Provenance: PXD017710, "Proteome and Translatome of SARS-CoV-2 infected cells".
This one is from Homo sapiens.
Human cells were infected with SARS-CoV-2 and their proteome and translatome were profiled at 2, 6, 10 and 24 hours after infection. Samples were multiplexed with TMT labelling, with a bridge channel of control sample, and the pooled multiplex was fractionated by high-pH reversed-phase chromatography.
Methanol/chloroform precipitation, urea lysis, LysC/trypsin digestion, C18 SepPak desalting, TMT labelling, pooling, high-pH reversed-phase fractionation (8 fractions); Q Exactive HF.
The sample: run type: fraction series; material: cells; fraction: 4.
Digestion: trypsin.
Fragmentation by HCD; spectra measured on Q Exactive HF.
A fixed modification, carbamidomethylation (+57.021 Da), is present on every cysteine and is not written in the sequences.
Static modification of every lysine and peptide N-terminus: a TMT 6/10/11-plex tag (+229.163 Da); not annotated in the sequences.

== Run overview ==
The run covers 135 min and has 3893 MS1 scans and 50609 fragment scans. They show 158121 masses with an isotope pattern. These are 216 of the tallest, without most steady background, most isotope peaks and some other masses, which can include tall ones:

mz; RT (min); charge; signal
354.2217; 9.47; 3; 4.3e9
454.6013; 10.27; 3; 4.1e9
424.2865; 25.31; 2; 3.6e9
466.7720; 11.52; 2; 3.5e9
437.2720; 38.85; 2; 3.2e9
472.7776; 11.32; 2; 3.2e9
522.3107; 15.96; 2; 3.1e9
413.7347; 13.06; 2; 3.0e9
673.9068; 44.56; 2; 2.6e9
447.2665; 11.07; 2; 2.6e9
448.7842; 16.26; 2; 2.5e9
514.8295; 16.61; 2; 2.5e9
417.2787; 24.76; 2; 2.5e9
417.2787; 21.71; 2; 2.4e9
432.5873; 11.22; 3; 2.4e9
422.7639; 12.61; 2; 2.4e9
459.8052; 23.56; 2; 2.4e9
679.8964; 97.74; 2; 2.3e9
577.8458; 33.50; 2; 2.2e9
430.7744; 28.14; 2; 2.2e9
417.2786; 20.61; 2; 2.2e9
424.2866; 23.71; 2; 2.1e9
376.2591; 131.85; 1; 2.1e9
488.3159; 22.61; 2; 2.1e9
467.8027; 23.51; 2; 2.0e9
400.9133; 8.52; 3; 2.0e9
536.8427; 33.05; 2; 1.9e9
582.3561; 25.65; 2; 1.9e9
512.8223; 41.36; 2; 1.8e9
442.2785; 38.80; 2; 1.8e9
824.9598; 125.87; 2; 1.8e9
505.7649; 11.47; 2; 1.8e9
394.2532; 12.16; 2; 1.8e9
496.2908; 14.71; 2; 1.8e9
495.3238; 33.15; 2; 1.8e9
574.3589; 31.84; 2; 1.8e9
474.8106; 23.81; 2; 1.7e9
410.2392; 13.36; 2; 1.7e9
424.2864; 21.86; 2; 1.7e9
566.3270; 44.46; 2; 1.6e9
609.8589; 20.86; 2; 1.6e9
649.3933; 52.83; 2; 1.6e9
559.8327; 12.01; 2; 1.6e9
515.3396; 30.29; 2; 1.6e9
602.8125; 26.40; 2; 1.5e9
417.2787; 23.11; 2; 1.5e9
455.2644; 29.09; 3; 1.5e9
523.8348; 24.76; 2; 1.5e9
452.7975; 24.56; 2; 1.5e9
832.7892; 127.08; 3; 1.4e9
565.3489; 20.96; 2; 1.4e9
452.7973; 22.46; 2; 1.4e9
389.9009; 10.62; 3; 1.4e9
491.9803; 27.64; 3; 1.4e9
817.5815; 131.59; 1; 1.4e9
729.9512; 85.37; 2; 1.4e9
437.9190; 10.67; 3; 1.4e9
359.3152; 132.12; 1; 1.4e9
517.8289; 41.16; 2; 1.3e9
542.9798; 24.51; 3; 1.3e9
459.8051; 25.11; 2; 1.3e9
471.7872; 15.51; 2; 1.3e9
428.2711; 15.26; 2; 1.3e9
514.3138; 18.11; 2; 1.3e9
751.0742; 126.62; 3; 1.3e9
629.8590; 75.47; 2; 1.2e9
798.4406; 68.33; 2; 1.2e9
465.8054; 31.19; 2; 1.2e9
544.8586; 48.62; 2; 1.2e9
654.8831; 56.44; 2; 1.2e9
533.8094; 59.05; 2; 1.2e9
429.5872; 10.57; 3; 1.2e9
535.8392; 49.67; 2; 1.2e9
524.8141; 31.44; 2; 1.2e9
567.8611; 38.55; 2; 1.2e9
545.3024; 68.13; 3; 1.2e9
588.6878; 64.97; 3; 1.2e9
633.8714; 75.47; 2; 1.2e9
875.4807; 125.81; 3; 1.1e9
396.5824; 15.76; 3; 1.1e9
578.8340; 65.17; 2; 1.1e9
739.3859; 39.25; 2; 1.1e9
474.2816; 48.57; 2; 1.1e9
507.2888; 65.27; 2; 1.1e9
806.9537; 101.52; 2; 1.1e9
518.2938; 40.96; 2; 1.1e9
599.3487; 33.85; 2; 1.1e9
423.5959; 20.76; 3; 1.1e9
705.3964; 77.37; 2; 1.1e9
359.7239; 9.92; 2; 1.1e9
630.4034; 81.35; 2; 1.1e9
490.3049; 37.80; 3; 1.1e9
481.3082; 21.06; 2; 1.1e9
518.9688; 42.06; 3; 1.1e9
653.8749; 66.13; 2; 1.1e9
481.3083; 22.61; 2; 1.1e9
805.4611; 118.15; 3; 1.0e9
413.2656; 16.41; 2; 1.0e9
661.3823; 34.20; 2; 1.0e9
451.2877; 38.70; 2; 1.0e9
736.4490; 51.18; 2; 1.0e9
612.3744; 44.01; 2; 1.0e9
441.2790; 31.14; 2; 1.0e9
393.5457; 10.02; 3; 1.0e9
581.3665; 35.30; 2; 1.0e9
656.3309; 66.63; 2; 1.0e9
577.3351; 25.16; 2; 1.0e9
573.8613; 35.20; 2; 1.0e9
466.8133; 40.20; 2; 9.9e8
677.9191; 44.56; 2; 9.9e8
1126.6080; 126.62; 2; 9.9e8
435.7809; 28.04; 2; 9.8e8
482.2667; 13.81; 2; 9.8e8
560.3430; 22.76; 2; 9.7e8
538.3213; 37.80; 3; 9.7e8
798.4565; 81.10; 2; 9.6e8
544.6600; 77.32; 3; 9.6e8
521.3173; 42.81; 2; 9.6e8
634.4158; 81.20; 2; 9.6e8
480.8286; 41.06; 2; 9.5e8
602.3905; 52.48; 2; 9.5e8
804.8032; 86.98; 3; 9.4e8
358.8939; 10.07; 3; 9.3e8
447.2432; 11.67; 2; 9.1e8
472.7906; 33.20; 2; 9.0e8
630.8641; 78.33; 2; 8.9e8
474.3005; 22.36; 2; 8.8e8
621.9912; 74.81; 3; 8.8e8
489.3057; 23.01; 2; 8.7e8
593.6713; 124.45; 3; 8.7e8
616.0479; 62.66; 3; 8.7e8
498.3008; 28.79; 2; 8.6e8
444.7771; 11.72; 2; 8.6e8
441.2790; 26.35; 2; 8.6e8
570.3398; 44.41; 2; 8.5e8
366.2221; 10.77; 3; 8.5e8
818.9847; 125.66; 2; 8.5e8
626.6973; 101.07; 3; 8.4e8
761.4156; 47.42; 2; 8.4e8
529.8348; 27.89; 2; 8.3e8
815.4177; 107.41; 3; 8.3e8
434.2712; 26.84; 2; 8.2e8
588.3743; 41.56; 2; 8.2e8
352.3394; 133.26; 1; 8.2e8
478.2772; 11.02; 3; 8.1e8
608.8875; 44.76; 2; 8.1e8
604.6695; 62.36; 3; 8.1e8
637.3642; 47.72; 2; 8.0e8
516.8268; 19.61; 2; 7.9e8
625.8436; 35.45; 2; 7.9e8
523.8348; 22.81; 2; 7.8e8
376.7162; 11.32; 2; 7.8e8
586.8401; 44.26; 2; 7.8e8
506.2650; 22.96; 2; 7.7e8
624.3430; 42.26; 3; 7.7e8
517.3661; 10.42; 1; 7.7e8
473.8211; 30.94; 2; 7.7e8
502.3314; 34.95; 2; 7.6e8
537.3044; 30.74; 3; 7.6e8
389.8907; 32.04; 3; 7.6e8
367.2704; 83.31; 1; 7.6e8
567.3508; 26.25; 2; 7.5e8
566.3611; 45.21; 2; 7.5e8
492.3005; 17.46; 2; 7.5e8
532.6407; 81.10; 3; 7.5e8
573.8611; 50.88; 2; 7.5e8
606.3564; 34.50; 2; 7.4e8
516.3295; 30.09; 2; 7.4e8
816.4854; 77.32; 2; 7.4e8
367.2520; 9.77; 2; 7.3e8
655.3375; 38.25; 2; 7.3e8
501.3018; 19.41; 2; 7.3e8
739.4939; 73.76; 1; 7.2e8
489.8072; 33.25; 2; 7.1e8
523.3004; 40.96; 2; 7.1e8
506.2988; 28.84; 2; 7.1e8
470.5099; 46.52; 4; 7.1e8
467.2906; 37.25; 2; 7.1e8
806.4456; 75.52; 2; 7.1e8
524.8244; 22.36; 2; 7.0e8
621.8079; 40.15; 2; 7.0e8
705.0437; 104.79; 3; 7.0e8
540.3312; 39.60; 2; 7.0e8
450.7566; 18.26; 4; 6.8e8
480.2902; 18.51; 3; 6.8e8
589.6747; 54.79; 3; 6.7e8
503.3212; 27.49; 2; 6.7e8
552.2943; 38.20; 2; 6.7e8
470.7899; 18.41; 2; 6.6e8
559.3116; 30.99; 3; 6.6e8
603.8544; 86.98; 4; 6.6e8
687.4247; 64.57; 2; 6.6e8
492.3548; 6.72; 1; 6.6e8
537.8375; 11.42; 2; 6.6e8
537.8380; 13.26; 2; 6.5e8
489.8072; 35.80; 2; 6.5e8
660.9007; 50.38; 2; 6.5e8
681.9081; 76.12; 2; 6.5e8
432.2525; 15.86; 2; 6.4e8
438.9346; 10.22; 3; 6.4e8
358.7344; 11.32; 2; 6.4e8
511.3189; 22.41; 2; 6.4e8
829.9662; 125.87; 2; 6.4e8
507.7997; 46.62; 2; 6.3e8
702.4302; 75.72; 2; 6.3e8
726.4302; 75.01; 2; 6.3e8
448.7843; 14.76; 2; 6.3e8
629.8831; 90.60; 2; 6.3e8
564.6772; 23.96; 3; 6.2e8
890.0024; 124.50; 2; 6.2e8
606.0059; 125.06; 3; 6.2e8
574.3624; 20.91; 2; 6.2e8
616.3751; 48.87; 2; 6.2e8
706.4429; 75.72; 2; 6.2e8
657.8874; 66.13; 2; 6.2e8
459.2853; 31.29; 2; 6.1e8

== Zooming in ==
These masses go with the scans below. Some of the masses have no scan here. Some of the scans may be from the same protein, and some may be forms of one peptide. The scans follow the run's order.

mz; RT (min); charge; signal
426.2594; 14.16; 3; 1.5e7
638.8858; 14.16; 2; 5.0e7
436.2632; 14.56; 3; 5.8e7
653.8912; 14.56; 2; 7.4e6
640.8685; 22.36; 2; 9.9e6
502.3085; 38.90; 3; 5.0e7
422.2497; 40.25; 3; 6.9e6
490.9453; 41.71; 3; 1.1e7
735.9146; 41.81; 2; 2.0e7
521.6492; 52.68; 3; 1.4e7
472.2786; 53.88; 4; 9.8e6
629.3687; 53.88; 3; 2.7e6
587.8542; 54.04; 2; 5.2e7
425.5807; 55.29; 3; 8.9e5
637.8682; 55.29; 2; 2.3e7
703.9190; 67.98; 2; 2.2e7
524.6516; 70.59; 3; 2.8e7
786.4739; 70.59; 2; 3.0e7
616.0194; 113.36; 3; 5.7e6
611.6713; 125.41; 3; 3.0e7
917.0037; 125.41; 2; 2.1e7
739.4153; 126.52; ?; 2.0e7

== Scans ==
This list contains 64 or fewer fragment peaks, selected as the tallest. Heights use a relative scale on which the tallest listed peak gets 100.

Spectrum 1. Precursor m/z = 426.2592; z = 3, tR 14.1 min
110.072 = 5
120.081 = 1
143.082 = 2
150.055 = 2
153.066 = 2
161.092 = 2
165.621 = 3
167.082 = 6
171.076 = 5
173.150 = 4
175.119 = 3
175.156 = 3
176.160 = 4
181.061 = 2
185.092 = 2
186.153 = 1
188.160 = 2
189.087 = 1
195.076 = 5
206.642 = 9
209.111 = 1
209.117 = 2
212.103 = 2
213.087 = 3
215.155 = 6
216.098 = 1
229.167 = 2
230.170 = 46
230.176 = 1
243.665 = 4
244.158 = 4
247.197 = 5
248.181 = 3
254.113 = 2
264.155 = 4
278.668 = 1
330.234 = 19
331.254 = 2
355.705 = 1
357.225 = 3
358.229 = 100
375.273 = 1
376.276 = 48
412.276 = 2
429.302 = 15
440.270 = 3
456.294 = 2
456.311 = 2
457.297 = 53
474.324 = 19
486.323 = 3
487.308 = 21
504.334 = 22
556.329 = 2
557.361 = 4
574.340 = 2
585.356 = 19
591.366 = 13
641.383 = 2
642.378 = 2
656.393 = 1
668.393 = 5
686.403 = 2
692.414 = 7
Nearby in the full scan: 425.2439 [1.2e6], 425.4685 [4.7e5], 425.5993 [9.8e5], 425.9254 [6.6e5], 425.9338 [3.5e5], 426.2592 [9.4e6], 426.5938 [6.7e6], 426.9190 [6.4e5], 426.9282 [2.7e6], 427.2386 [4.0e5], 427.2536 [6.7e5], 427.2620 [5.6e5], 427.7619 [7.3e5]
Fragment annotation:
y1 376.276
y2 504.334
y3 591.366
y4 692.414
b1 358.229
b2 457.297
b3 585.356
b4 686.403
y2-H2O 486.323
y2-NH3 487.308
y2-NH3^2 244.158
y3-NH3 574.340
b2-NH3 440.270
b4-H2O 668.393
a1 330.234
a2 429.302
a3 557.361
internal TS-CO 161.092
internal TS-H2O 171.076
internal TS 189.087
internal SQ 216.098
whole tag 230.170
Sequence: QVQTSQK (0.99)

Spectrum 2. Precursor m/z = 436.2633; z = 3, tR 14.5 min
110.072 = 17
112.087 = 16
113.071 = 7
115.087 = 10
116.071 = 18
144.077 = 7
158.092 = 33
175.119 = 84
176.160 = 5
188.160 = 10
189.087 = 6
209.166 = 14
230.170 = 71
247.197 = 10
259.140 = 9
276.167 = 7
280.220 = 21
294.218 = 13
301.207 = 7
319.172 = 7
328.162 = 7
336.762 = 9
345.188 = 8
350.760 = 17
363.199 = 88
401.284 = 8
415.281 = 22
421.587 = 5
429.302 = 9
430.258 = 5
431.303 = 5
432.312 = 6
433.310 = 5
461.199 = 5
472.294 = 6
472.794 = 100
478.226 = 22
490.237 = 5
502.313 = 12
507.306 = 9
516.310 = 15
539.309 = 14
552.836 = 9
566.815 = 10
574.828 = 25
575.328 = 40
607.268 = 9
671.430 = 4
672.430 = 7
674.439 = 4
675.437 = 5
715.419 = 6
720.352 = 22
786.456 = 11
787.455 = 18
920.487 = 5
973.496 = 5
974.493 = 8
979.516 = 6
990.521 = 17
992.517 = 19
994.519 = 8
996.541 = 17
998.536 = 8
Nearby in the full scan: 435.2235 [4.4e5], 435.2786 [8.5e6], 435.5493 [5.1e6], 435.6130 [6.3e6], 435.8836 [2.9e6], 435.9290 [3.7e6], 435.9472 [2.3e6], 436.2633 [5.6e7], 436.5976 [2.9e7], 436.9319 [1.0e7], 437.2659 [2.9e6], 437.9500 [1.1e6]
Fragment annotation:
y1 175.119
y2 276.167
y3 363.199
y4 478.226
y5 607.268
y6 720.352
b1^2 294.218
b2^2 350.760
b3^2 415.281
b4^2 472.794
b5^2 516.310
y1-NH3 158.092
y2-NH3 259.140
y3-H2O 345.188
y4-NH3 461.199
b5-H2O^2 507.306
p-H2O^3 430.258
internal ST 189.087
imm. R-NH3 112.087
whole tag 230.170
Sequence: KLEDSTR (0.99)

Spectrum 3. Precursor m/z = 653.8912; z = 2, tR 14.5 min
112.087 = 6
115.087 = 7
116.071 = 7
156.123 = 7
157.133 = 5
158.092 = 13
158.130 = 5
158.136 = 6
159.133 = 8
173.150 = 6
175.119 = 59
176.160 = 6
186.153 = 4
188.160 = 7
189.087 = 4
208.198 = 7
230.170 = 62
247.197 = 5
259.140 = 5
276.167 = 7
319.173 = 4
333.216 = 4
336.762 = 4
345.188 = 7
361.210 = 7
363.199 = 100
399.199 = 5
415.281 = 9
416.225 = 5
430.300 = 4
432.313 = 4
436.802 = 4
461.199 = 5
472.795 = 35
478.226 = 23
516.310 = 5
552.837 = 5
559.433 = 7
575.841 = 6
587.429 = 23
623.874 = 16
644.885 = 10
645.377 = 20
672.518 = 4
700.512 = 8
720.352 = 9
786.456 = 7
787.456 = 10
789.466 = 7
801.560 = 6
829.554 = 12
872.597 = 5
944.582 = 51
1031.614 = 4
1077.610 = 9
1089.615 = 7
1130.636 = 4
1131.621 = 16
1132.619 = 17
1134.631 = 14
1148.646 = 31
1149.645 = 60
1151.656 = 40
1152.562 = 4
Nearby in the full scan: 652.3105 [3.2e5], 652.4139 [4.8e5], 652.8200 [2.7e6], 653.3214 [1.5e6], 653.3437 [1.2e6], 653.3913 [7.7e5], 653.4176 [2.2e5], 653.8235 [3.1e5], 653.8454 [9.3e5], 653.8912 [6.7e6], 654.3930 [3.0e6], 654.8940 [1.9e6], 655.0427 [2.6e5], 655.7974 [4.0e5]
Same neutral mass as scan 2, at another charge and at about the same time. Shared peaks include that scan's b4^2, b5^2, y1, y2, y3, y4 and y6.
Fragment annotation:
y1 175.119
y2 276.167
y3 363.199
y4 478.226
y6 720.352
b1 587.429
b2 700.512
b3 829.554
b4 944.582
b4^2 472.795
b5 1031.614
b5^2 516.310
y1-NH3 158.092
y2-NH3 259.140
y3-H2O 345.188
y4-NH3 461.199
a1 559.433
a2 672.518
a3 801.560
p-H2O^2 644.885
p-NH3^2 645.377
internal ST 189.087
imm. R-NH3 112.087
whole tag 230.170
Sequence: KLEDSTR (0.99)

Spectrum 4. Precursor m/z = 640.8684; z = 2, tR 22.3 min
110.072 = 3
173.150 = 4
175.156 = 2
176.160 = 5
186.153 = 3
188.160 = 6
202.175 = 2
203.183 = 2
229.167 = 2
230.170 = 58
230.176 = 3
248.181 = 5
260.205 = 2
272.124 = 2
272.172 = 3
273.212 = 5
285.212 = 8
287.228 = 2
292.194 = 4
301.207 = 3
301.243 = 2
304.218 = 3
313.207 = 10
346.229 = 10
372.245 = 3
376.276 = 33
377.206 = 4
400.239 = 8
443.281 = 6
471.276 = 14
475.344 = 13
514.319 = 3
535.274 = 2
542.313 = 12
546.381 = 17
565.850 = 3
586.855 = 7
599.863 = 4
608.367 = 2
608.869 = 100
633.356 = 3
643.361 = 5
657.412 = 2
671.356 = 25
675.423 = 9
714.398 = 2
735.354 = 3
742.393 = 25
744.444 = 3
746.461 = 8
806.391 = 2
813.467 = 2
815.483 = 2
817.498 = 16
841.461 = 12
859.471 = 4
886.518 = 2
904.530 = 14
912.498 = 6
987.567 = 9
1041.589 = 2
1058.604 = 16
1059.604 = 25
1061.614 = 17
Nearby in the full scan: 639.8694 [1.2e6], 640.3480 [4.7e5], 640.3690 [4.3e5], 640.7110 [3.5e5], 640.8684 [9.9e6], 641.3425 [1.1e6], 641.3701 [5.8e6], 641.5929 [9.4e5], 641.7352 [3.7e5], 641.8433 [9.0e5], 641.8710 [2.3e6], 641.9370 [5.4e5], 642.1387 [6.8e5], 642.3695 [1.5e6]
Fragment annotation:
y1 376.276
y2 475.344
y3 546.381
y4 675.423
y5 746.461
y6 817.498
y7 904.530
b1 377.206
b3 535.274
b5 735.354
b6 806.391
y4-H2O 657.412
y7-H2O 886.518
b2-CH4SO 400.239
b3-CH4SO 471.276
b4-CH4SO 542.313
b5-CH4SO 671.356
b6-CH4SO 742.393
b7-CH4SO 841.461
p-CH4SO^2 608.869
internal AAE 272.124
whole tag 230.170
Sequence: M[+15.9949]SAAEAVK (0.99)

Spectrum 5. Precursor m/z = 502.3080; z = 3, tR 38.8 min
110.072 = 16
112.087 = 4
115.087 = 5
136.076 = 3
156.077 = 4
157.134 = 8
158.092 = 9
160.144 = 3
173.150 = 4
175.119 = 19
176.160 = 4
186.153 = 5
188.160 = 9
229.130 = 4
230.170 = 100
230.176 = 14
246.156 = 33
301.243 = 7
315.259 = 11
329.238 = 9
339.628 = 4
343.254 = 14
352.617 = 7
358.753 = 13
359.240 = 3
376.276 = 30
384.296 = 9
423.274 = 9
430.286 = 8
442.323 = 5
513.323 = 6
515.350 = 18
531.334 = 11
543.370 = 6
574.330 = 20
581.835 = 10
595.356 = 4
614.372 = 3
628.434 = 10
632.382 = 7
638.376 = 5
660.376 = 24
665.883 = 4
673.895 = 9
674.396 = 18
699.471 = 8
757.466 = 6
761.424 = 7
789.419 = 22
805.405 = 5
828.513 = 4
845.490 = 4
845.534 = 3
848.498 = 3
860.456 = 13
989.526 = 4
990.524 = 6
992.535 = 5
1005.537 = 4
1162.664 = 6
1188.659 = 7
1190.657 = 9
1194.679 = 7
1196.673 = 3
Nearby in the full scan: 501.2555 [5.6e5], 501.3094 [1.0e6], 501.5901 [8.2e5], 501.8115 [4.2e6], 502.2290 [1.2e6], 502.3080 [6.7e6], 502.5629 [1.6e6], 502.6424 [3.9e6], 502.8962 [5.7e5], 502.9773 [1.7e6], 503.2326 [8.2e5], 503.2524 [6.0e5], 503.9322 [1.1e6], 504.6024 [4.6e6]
Fragment annotation:
y1 376.276
y4^2 358.753
y5 845.534
y5^2 423.274
y8 1162.664
y8^2 581.835
b1 343.254
b2 430.286
b3 531.334
b4 660.376
b5 789.419
b6 860.456
y2-NH3 515.350
y3-NH3 628.434
y4-NH3 699.471
y5-NH3 828.513
b3-H2O 513.323
a1 315.259
a4 632.382
a5 761.424
imm. R-NH3 112.087
whole tag 230.170
Sequence: ISTEEAIRK (0.99)

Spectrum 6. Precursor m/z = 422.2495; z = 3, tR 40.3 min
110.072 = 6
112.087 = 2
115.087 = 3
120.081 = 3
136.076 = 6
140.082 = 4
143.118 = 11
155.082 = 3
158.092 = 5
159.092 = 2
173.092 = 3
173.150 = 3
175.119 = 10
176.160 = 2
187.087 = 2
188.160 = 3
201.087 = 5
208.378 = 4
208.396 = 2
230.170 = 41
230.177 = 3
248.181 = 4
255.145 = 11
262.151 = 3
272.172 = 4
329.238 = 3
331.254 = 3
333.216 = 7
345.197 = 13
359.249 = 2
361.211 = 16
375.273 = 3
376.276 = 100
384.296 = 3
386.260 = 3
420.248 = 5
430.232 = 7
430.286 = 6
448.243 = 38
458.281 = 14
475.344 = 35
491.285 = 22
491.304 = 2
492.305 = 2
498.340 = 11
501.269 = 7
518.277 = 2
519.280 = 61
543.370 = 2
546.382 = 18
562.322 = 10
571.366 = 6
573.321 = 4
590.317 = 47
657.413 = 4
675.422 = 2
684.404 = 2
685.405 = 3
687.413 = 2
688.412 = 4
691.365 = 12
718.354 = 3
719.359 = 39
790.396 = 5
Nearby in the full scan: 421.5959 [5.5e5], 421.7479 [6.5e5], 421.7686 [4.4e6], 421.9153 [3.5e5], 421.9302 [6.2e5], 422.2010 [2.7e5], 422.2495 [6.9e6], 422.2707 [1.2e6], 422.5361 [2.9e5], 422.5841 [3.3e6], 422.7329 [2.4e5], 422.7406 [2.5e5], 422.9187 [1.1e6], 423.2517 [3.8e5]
Against scan 4, this peptide measures about 16.00 Da lighter. Recurring here: that scan's y1, y2, y3 and y4. Shifted by that mass: that scan's b1 to 361.211, b3 to 519.280, b5 to 719.359, b6 to 790.396.
Fragment annotation:
y1 376.276
y2 475.344
y3 546.382
y4 675.422
b1 361.211
b2 448.243
b3 519.280
b4 590.317
b5 719.359
b6 790.396
y1-NH3 359.249
y4-H2O 657.413
b2-H2O 430.232
b3-H2O 501.269
a1 333.216
a2 420.248
a3 491.285
a4 562.322
a5 691.365
internal AE-CO 173.092
internal AE 201.087
whole tag 230.170
Sequence: MSAAEAVK (0.99)

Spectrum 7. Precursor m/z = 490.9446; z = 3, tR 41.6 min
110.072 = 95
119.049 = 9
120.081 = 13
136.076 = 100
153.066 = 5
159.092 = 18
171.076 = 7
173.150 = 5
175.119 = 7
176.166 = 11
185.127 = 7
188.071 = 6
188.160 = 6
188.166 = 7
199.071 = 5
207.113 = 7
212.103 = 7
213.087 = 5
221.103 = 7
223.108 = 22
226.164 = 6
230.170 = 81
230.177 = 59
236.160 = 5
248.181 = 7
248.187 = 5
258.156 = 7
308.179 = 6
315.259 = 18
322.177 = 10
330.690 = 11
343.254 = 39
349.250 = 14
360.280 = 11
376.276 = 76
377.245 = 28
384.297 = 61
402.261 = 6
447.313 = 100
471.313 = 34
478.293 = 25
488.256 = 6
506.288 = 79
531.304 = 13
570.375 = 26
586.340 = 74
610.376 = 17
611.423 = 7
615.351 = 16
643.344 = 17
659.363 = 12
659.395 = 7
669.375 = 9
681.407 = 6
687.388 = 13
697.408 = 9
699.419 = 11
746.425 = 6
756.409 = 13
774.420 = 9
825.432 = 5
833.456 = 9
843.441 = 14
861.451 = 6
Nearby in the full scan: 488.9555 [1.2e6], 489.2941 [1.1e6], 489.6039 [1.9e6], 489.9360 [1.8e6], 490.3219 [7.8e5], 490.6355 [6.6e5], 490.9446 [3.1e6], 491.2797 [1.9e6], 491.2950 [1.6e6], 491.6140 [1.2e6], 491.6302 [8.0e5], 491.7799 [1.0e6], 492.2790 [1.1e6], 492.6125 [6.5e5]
Fragment annotation:
y1 376.276
y2 447.313
y3 610.376
y4 697.408
b1 343.254
b2 471.313
b3 586.340
b4 687.388
b5 774.420
b6 861.451
b4-H2O 669.375
b5-H2O 756.409
b6-H2O 843.441
a1 315.259
a4 659.395
a5 746.425
a6 833.456
imm. Y 136.076
whole tag 230.170
Sequence: LQDTSSYAK (0.99)

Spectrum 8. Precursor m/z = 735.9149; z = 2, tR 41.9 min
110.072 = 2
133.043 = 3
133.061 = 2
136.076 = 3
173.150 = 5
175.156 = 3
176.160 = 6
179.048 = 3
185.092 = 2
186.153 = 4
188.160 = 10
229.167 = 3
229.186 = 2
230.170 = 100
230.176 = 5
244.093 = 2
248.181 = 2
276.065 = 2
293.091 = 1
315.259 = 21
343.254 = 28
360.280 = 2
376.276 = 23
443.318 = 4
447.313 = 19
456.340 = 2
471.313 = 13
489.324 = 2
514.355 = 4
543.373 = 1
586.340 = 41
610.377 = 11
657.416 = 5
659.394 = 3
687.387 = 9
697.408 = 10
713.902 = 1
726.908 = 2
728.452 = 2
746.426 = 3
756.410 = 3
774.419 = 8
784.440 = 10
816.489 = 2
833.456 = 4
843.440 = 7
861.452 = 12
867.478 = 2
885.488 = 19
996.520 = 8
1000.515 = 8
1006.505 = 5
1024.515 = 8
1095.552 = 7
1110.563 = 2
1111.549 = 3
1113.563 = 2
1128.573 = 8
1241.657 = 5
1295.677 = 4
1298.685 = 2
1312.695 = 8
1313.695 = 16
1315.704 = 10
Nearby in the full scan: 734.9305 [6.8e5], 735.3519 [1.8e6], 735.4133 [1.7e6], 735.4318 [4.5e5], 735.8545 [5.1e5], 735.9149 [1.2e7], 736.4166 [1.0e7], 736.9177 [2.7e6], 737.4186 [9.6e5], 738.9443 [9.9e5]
Same neutral mass as scan 7, in a different charge state and at about the same time. Shared peaks include that scan's b3, b4, b5, b6, y1, y2, y3 and y4.
Fragment annotation:
y1 376.276
y2 447.313
y3 610.377
y4 697.408
y5 784.440
y6 885.488
y7 1000.515
y8 1128.573
b1 343.254
b2 471.313
b3 586.340
b4 687.387
b5 774.419
b6 861.452
b7 1024.515
b8 1095.552
y6-H2O 867.478
y8-H2O 1110.563
y8-NH3 1111.549
b5-H2O 756.410
b6-H2O 843.440
b7-H2O 1006.505
a1 315.259
a2 443.318
a4 659.394
a5 746.426
a6 833.456
a7 996.520
p-H2O^2 726.908
internal QD 244.093
imm. Y 136.076
whole tag 230.170
Sequence: LQDTSSYAK (0.99)

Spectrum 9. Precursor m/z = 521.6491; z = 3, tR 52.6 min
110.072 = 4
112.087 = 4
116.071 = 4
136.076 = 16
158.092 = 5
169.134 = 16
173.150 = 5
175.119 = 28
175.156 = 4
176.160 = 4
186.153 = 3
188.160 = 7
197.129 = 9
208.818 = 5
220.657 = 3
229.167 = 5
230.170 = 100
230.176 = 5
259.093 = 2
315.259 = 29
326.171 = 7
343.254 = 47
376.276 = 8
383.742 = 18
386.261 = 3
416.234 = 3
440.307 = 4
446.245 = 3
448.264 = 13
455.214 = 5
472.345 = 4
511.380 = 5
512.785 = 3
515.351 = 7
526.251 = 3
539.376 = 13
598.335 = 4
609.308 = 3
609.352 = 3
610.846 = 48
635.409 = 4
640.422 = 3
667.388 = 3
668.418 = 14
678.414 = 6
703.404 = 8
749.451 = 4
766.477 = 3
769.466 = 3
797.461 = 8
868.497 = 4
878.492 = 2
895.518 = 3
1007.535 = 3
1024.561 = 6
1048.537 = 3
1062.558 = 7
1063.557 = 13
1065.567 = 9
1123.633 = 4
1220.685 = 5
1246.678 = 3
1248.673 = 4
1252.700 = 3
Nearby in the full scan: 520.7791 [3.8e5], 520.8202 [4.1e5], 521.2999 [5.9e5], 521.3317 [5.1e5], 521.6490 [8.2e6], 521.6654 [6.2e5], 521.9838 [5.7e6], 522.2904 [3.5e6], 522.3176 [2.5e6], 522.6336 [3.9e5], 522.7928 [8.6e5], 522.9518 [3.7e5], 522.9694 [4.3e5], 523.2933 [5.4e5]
Fragment annotation:
y1 175.119
y4 766.477
y4^2 383.742
y5 895.518
y5^2 448.264
y6 1024.561
y6^2 512.785
y7 1123.633
y8 1220.685
y8^2 610.846
b1 343.254
b2 440.307
b3 539.376
b4 668.418
b5 797.461
b6 868.497
y1-NH3 158.092
y2-NH3 515.351
y3-NH3 678.414
y4-NH3 749.451
y5-NH3 878.492
y6-NH3 1007.535
a1 315.259
a3 511.380
a4 640.422
a5 769.466
internal PV-CO 169.134
internal PV 197.129
internal EE 259.093
internal PVE 326.171
internal PVEE 455.214
internal PVEEA 526.251
imm. R-NH3 112.087
imm. Y 136.076
whole tag 230.170
Sequence: LPVEEAYKR (0.99)

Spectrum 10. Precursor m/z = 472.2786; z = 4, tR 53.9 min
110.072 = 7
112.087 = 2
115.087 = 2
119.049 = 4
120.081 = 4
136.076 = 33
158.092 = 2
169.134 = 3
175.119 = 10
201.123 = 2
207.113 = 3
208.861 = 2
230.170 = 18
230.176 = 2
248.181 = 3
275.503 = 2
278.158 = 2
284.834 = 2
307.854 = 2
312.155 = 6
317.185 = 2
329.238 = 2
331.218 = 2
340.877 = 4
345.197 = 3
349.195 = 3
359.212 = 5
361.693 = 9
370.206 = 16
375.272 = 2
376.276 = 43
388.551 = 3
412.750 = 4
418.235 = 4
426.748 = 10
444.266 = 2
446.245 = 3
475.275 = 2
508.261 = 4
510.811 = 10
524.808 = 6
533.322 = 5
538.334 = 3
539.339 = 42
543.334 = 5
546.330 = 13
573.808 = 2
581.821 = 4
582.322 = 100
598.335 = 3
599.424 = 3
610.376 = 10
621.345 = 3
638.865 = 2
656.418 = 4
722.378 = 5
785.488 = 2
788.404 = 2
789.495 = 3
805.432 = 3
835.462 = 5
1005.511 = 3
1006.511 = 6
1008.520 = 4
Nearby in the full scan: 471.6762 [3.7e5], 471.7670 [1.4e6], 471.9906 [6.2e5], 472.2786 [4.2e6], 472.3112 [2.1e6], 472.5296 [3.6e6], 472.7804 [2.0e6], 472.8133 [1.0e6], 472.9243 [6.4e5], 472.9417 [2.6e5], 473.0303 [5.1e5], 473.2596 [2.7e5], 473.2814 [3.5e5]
Fragment annotation:
y1 376.276
y2 539.339
y3 610.376
b1 359.212
b2 446.245
b4^2 370.206
b5^2 426.748
b5^3 284.834
b6^2 475.275
b6^3 317.185
b7^2 524.808
b8^2 582.322
b8^3 388.551
b9^2 638.865
b4-NH3 722.378
b4-NH3^2 361.693
b5-NH3 835.462
b5-NH3^2 418.235
b8-NH3^2 573.808
a1 331.218
internal PVD 312.155
imm. H 110.072
imm. R-NH3 112.087
imm. Y 136.076
whole tag 230.170
Sequence: ESHRLPVDIAYK (0.99)

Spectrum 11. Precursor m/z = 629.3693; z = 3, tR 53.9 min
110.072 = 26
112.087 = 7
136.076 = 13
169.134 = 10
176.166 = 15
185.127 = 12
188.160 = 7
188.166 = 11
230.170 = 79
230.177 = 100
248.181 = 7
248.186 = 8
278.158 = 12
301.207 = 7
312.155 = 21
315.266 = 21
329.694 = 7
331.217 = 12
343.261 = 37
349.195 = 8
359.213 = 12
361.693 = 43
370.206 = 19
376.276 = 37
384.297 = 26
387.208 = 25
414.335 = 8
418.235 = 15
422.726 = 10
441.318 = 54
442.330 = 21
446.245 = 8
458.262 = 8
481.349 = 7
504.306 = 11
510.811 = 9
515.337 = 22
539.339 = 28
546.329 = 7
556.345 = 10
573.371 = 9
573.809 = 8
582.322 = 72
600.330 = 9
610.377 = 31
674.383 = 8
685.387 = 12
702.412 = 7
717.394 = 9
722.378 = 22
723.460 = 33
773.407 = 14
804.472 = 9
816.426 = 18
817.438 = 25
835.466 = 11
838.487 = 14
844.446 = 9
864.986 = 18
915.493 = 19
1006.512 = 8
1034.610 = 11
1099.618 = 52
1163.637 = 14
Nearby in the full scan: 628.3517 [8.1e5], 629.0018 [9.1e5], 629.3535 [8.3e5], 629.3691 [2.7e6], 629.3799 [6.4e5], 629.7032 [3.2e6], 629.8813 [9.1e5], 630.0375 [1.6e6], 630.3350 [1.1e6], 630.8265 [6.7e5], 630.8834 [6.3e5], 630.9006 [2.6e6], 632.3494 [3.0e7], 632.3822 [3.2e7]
The same neutral mass as scan 10, at another charge and at about the same time. Recurring here: scan 10's b1, b2, b4^2, b8^2, y1, y2 and y3.
Fragment annotation:
y1 376.276
y2 539.339
y3 610.377
y4 723.460
y5 838.487
y7 1034.610
b1 359.213
b2 446.245
b4^2 370.206
b8 1163.637
b8^2 582.322
b10^2 674.383
b4-NH3 722.378
b4-NH3^2 361.693
b5-NH3 835.466
b5-NH3^2 418.235
b8-NH3^2 573.809
a1 331.217
internal PVD 312.155
internal HRLP 504.306
imm. H 110.072
imm. R-NH3 112.087
imm. Y 136.076
whole tag 230.170
Sequence: ESHRLPVDIAYK (0.99)

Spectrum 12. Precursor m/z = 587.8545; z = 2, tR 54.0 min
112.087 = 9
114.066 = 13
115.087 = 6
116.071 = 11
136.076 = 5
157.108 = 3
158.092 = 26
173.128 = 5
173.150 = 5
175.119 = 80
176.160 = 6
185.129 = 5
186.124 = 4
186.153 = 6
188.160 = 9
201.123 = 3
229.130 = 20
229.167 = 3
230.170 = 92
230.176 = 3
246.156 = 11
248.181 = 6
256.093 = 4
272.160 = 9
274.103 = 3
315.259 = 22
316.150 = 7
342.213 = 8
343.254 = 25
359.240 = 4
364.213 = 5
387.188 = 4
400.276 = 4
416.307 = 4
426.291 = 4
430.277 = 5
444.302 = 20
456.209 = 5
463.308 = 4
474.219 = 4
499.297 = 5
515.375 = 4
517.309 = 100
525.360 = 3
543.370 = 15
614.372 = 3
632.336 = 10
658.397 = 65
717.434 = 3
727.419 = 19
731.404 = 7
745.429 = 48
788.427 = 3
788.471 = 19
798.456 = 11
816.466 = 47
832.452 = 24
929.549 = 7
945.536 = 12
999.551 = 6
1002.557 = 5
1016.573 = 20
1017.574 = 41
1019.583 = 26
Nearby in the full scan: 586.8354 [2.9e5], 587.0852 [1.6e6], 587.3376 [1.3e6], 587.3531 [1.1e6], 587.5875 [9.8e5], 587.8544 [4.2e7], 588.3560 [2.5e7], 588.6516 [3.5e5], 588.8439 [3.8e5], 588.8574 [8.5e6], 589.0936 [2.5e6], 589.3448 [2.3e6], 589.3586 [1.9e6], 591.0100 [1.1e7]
Fragment annotation:
y1 175.119
y2 246.156
y3 359.240
y4 430.277
y5 517.309
y6 632.336
y7 731.404
y8 832.452
b1 343.254
b2 444.302
b3 543.370
b4 658.397
b5 745.429
b6 816.466
b7 929.549
y1-H2O 157.108
y1-NH3 158.092
y2-NH3 229.130
y3-NH3 342.213
y5-H2O 499.297
b2-H2O 426.291
b3-H2O 525.360
b5-H2O 727.419
b6-H2O 798.456
a1 315.259
a2 416.307
a3 515.375
a5 717.434
a6 788.471
internal TV-CO 173.128
internal AI 185.129
internal TV 201.123
internal DSA-H2O 256.093
internal SAI 272.160
internal DSA 274.103
internal TVD 316.150
internal DSAI 387.188
imm. R-NH3 112.087
whole tag 230.170
Sequence: LTVDSAIAR (0.99)

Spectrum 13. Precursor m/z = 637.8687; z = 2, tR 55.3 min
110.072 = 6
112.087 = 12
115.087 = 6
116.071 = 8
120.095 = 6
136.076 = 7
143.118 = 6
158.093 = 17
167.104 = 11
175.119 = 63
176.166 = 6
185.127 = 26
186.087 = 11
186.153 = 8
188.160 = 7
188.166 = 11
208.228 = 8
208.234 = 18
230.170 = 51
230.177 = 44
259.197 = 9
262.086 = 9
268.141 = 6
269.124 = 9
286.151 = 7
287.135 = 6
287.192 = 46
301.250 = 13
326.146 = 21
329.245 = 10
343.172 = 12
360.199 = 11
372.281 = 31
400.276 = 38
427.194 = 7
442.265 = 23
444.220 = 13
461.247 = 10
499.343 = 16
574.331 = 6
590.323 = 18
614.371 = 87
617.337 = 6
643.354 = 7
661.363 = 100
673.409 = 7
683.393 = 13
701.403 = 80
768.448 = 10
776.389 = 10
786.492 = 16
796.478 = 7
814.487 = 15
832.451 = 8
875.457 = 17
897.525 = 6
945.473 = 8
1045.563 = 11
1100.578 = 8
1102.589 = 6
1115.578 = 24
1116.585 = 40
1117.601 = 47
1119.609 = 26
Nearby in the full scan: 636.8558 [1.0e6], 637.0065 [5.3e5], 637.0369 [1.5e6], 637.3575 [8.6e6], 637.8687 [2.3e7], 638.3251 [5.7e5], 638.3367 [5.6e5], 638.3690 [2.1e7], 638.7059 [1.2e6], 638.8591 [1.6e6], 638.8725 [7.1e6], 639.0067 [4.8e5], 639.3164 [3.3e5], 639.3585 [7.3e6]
Fragment annotation:
y1 175.119
y3 360.199
y4 461.247
y5 574.331
y6 661.363
y7 776.389
y8 875.457
b1 287.192
b2 400.276
b3 499.343
b4 614.371
b5 701.403
b6 814.487
y1-NH3 158.093
y2-NH3 286.151
y3-NH3 343.172
y4-NH3 444.220
y6-H2O 643.354
b5-H2O 683.393
b6-H2O 796.478
b7-H2O 897.525
a1 259.197
a2 372.281
a5 673.409
a6 786.492
internal GQ 186.087
internal TGQ-H2O 269.124
internal TGQ 287.135
imm. R-NH3 112.087
whole tag 230.170
Sequence: GIVDSITGQR (0.99)

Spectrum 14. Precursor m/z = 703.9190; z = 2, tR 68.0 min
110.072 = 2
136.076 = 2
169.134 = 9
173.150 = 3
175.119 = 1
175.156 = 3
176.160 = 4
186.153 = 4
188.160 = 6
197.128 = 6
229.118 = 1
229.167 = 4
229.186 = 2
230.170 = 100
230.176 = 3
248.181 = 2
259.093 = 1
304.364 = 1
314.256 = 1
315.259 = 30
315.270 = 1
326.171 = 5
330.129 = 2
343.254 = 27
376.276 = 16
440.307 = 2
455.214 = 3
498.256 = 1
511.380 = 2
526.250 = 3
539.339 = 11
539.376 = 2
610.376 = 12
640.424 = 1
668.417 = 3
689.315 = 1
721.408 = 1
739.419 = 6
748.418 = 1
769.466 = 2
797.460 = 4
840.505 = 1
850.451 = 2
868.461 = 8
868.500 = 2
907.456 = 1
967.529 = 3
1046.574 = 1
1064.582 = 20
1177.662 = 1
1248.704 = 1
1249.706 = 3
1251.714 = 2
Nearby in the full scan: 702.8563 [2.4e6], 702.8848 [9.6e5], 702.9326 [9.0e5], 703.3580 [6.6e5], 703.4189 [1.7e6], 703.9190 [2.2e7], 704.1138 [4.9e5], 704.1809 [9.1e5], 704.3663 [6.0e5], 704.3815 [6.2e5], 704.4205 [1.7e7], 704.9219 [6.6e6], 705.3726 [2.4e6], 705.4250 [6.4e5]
Compared with scan 9, this peptide measures about 156.10 Da lighter. Recurring here: scan 9's b1, b2, b3, b4, b5 and b6. Moved by the same mass: that scan's y4 to 610.376 (y3 here), y5 to 739.419 (y4 here), y6 to 868.461 (y5 here), y7 to 967.529 (y6 here), y8 to 1064.582 (y7 here).
Fragment annotation:
y1 376.276
y2 539.339
y3 610.376
y4 739.419
y5 868.461
y6 967.529
y7 1064.582
b1 343.254
b2 440.307
b3 539.376
b4 668.417
b5 797.460
b6 868.500
y4-H2O 721.408
y5-H2O 850.451
y7-H2O 1046.574
a1 315.259
a3 511.380
a4 640.424
a5 769.466
a6 840.505
internal PV-CO 169.134
internal PV 197.128
internal VE 229.118
internal EE 259.093
internal PVE 326.171
internal EEA 330.129
internal PVEE 455.214
internal PVEEA 526.250
internal PVEEAY 689.315
imm. Y 136.076
whole tag 230.170
Sequence: LPVEEAYK (0.99)

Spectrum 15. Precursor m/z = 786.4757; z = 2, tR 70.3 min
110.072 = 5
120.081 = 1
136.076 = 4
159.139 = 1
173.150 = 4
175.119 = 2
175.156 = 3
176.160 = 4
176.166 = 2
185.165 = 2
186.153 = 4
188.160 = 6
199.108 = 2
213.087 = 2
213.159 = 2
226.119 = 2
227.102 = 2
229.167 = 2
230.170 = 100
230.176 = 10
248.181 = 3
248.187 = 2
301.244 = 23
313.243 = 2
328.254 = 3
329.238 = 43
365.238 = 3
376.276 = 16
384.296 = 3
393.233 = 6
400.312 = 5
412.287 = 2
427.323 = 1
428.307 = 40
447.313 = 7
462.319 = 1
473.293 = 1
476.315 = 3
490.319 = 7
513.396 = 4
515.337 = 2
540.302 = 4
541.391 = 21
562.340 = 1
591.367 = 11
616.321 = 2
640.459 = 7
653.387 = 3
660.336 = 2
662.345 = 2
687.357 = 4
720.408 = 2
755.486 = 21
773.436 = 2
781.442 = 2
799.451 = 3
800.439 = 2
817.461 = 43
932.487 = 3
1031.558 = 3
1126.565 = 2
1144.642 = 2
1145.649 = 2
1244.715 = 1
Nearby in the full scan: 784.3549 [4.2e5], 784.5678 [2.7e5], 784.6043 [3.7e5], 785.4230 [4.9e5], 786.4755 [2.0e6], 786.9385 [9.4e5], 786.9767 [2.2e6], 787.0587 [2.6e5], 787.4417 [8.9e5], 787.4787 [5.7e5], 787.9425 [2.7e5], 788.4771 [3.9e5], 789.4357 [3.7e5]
Fragment annotation:
y1 376.276
y2 490.319
y3 591.367
y4 720.408
y5 817.461
y6 932.487
y7 1031.558
y8 1144.642
b1 329.238
b2 428.307
b3 541.391
b4 640.459
b5 755.486
y2-NH3 473.293
y5-H2O 799.451
y5-NH3 800.439
a1 301.244
a2 400.312
a3 513.396
internal VI-CO 185.165
internal PE-CO 199.108
internal DP 213.087
internal VI 213.159
internal PE 227.102
whole tag 230.170
y8 13C 1145.649
Sequence: VVIVDPETNK (0.99)
Likely co-fragmented peptide: YFLQTEDAK, 2+, precursor 786.94. Ions: y2 447.313, b2 540.302, y3 562.340, b3 653.387, b4 781.442, b7 1126.565

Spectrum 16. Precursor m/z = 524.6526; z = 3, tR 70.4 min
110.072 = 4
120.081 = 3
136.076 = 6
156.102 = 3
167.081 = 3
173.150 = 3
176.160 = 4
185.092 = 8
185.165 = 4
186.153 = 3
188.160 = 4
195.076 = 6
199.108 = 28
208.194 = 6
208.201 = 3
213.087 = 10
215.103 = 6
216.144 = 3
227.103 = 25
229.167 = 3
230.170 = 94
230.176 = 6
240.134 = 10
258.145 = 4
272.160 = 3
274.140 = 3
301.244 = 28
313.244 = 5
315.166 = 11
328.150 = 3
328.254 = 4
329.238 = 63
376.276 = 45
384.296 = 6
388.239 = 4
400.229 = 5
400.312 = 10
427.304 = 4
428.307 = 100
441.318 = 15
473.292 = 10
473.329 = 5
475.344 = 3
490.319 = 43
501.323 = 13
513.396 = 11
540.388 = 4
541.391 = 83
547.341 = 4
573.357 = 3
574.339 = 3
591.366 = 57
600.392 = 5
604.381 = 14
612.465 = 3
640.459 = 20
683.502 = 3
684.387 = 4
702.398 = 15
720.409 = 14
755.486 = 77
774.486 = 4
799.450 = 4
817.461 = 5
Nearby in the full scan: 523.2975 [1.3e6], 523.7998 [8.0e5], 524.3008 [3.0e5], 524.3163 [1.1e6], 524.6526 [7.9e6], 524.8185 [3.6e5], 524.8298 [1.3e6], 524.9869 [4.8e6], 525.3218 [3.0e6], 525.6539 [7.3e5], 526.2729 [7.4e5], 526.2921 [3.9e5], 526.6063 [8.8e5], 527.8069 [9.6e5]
Same neutral mass as scan 15, at another charge and at about the same time. Shared peaks include that scan's b3, b4, b5, y1, y2, y3, y4 and y5.
Fragment annotation:
y1 376.276
y2 490.319
y3 591.366
y4 720.409
y5 817.461
b1 329.238
b2 428.307
b3 541.391
b4 640.459
b5 755.486
y2-NH3 473.292
y3-H2O 573.357
y3-NH3 574.339
y4-H2O 702.398
y5-H2O 799.450
y5-H2O^2 400.229
a1 301.244
a2 400.312
a3 513.396
a4 612.465
internal DP-CO 185.092
internal PE-CO 199.108
internal DP 213.087
internal VD 215.103
internal PE 227.103
internal PET 328.150
whole tag 230.170
Sequence: VVIVDPETNK (0.99)

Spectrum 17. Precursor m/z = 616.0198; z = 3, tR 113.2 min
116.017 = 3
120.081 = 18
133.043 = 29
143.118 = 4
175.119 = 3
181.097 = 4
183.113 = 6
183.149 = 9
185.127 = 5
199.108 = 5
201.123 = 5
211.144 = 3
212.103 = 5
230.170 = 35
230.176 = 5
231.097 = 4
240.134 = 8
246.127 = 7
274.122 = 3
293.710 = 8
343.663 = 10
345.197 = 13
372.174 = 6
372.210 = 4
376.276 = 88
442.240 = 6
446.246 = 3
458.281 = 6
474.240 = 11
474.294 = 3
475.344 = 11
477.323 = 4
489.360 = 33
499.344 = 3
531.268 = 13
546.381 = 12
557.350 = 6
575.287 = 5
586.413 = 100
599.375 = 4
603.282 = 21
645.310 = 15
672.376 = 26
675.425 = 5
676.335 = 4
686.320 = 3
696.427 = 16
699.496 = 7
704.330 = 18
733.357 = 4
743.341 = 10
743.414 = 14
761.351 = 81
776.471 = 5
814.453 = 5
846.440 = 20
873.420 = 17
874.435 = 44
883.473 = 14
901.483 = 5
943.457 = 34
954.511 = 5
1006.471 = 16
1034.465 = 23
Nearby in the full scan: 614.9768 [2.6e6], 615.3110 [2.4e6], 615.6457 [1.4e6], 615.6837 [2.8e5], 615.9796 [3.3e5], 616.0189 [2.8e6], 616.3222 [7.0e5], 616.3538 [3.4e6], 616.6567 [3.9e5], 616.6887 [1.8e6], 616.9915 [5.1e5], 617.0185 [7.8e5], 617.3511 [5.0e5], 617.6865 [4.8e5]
Fragment annotation:
y1 376.276
y2 489.360
y3 586.413
y3^2 293.710
y4 699.496
b1 345.197
b2 474.240
b3 603.282
b4 704.330
b5 761.351
b6 874.435
b7 1034.465
b4-H2O 686.320
b5-H2O 743.341
a2 446.246
a3 575.287
a4 676.335
a5 733.357
a6 846.440
a7 1006.471
internal LP-CO 183.149
internal LP 211.144
internal ET 231.097
internal LC-CO 246.127
internal LC 274.122
imm. C(cam) 133.043
whole tag 230.170
Sequence: DEETGLCLLPLK (0.99)

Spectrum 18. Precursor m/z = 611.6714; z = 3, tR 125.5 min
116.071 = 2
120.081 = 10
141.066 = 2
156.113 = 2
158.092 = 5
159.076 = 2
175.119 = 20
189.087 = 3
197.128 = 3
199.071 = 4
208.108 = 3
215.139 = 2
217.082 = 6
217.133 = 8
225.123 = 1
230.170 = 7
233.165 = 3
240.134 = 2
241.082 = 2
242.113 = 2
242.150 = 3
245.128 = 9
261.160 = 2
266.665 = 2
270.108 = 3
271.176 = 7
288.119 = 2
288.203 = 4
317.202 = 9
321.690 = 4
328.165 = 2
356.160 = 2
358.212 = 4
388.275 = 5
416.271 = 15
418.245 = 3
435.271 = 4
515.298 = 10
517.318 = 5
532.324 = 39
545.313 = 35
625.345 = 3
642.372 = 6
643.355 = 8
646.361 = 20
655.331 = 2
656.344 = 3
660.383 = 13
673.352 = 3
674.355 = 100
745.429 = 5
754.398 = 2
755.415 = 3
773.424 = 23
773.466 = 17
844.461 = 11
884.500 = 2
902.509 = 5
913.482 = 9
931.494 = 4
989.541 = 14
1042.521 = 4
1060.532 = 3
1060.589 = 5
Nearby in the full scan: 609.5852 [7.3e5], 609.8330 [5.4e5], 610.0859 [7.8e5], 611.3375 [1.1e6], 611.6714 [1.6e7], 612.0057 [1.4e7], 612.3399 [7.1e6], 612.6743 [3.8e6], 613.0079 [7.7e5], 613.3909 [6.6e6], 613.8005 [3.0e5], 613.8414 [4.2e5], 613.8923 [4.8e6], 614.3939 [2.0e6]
Fragment annotation:
y1 175.119
y2 288.203
y3 435.271
y4 532.324
y4^2 266.665
y5 660.383
y6 773.466
y7 902.509
y8 989.541
b1 317.202
b2 416.271
b3 545.313
b4 674.355
b5 773.424
b6 844.461
b7 931.494
b8 1060.532
y1-NH3 158.092
y2-NH3 271.176
y3-NH3 418.245
y4-NH3 515.298
y5-NH3 643.355
y7-H2O 884.500
b4-H2O 656.344
b5-H2O 755.415
b7-H2O 913.482
b8-H2O 1042.521
a2 388.275
a3 517.318
a4 646.361
a5 745.429
internal AS-H2O 141.066
internal AS 159.076
internal SE-CO 189.087
internal SE-H2O 199.071
internal SE 217.082
internal PF-CO 217.133
internal FL-CO 233.165
internal IQ 242.150
internal PF 245.128
internal FL 261.160
internal ASE-H2O 270.108
internal ASE 288.119
internal PFL 358.212
imm. F 120.081
whole tag 230.170
Sequence: SVEEVASEIQPFLR (0.99)

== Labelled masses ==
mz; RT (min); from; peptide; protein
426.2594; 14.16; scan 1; QVQTSQK; DSP
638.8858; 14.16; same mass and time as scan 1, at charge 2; QVQTSQK; DSP
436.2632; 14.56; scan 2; KLEDSTR; DSP
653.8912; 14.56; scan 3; KLEDSTR; DSP
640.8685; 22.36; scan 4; M[+15.9949]SAAEAVK; DSP
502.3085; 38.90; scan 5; ISTEEAIRK; DSP
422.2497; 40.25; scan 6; MSAAEAVK; DSP
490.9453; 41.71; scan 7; LQDTSSYAK; DSP
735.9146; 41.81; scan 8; LQDTSSYAK; DSP
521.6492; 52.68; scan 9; LPVEEAYKR; DSP
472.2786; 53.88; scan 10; ESHRLPVDIAYK; DSP
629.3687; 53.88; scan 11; ESHRLPVDIAYK; DSP
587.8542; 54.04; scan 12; LTVDSAIAR; DSP
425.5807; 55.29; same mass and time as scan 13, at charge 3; GIVDSITGQR; DSP
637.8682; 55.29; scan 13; GIVDSITGQR; DSP
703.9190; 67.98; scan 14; LPVEEAYK; DSP
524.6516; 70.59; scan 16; VVIVDPETNK; DSP
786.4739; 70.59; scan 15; VVIVDPETNK; DSP
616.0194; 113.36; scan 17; DEETGLCLLPLK; DSP
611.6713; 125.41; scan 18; SVEEVASEIQPFLR; DSP
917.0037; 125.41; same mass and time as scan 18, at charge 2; SVEEVASEIQPFLR; DSP
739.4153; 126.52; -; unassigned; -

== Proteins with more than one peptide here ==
- Scans 1, 2, 3, 4, 5, 6, 7, 8, 9, 10, 11, 12, 13, 14, 15, 16, 17 and 18: 13 peptides of Desmoplakin (DSP, P15924). These scans cover residues 1916-1922, 2000-2013, 2067-2075, 2310-2318, 2382-2393, 2436-2447, 2452-2458, 2466-2475, 2640-2649, 2707-2714, 2745-2753 and 2764-2772 of its 2871 residues.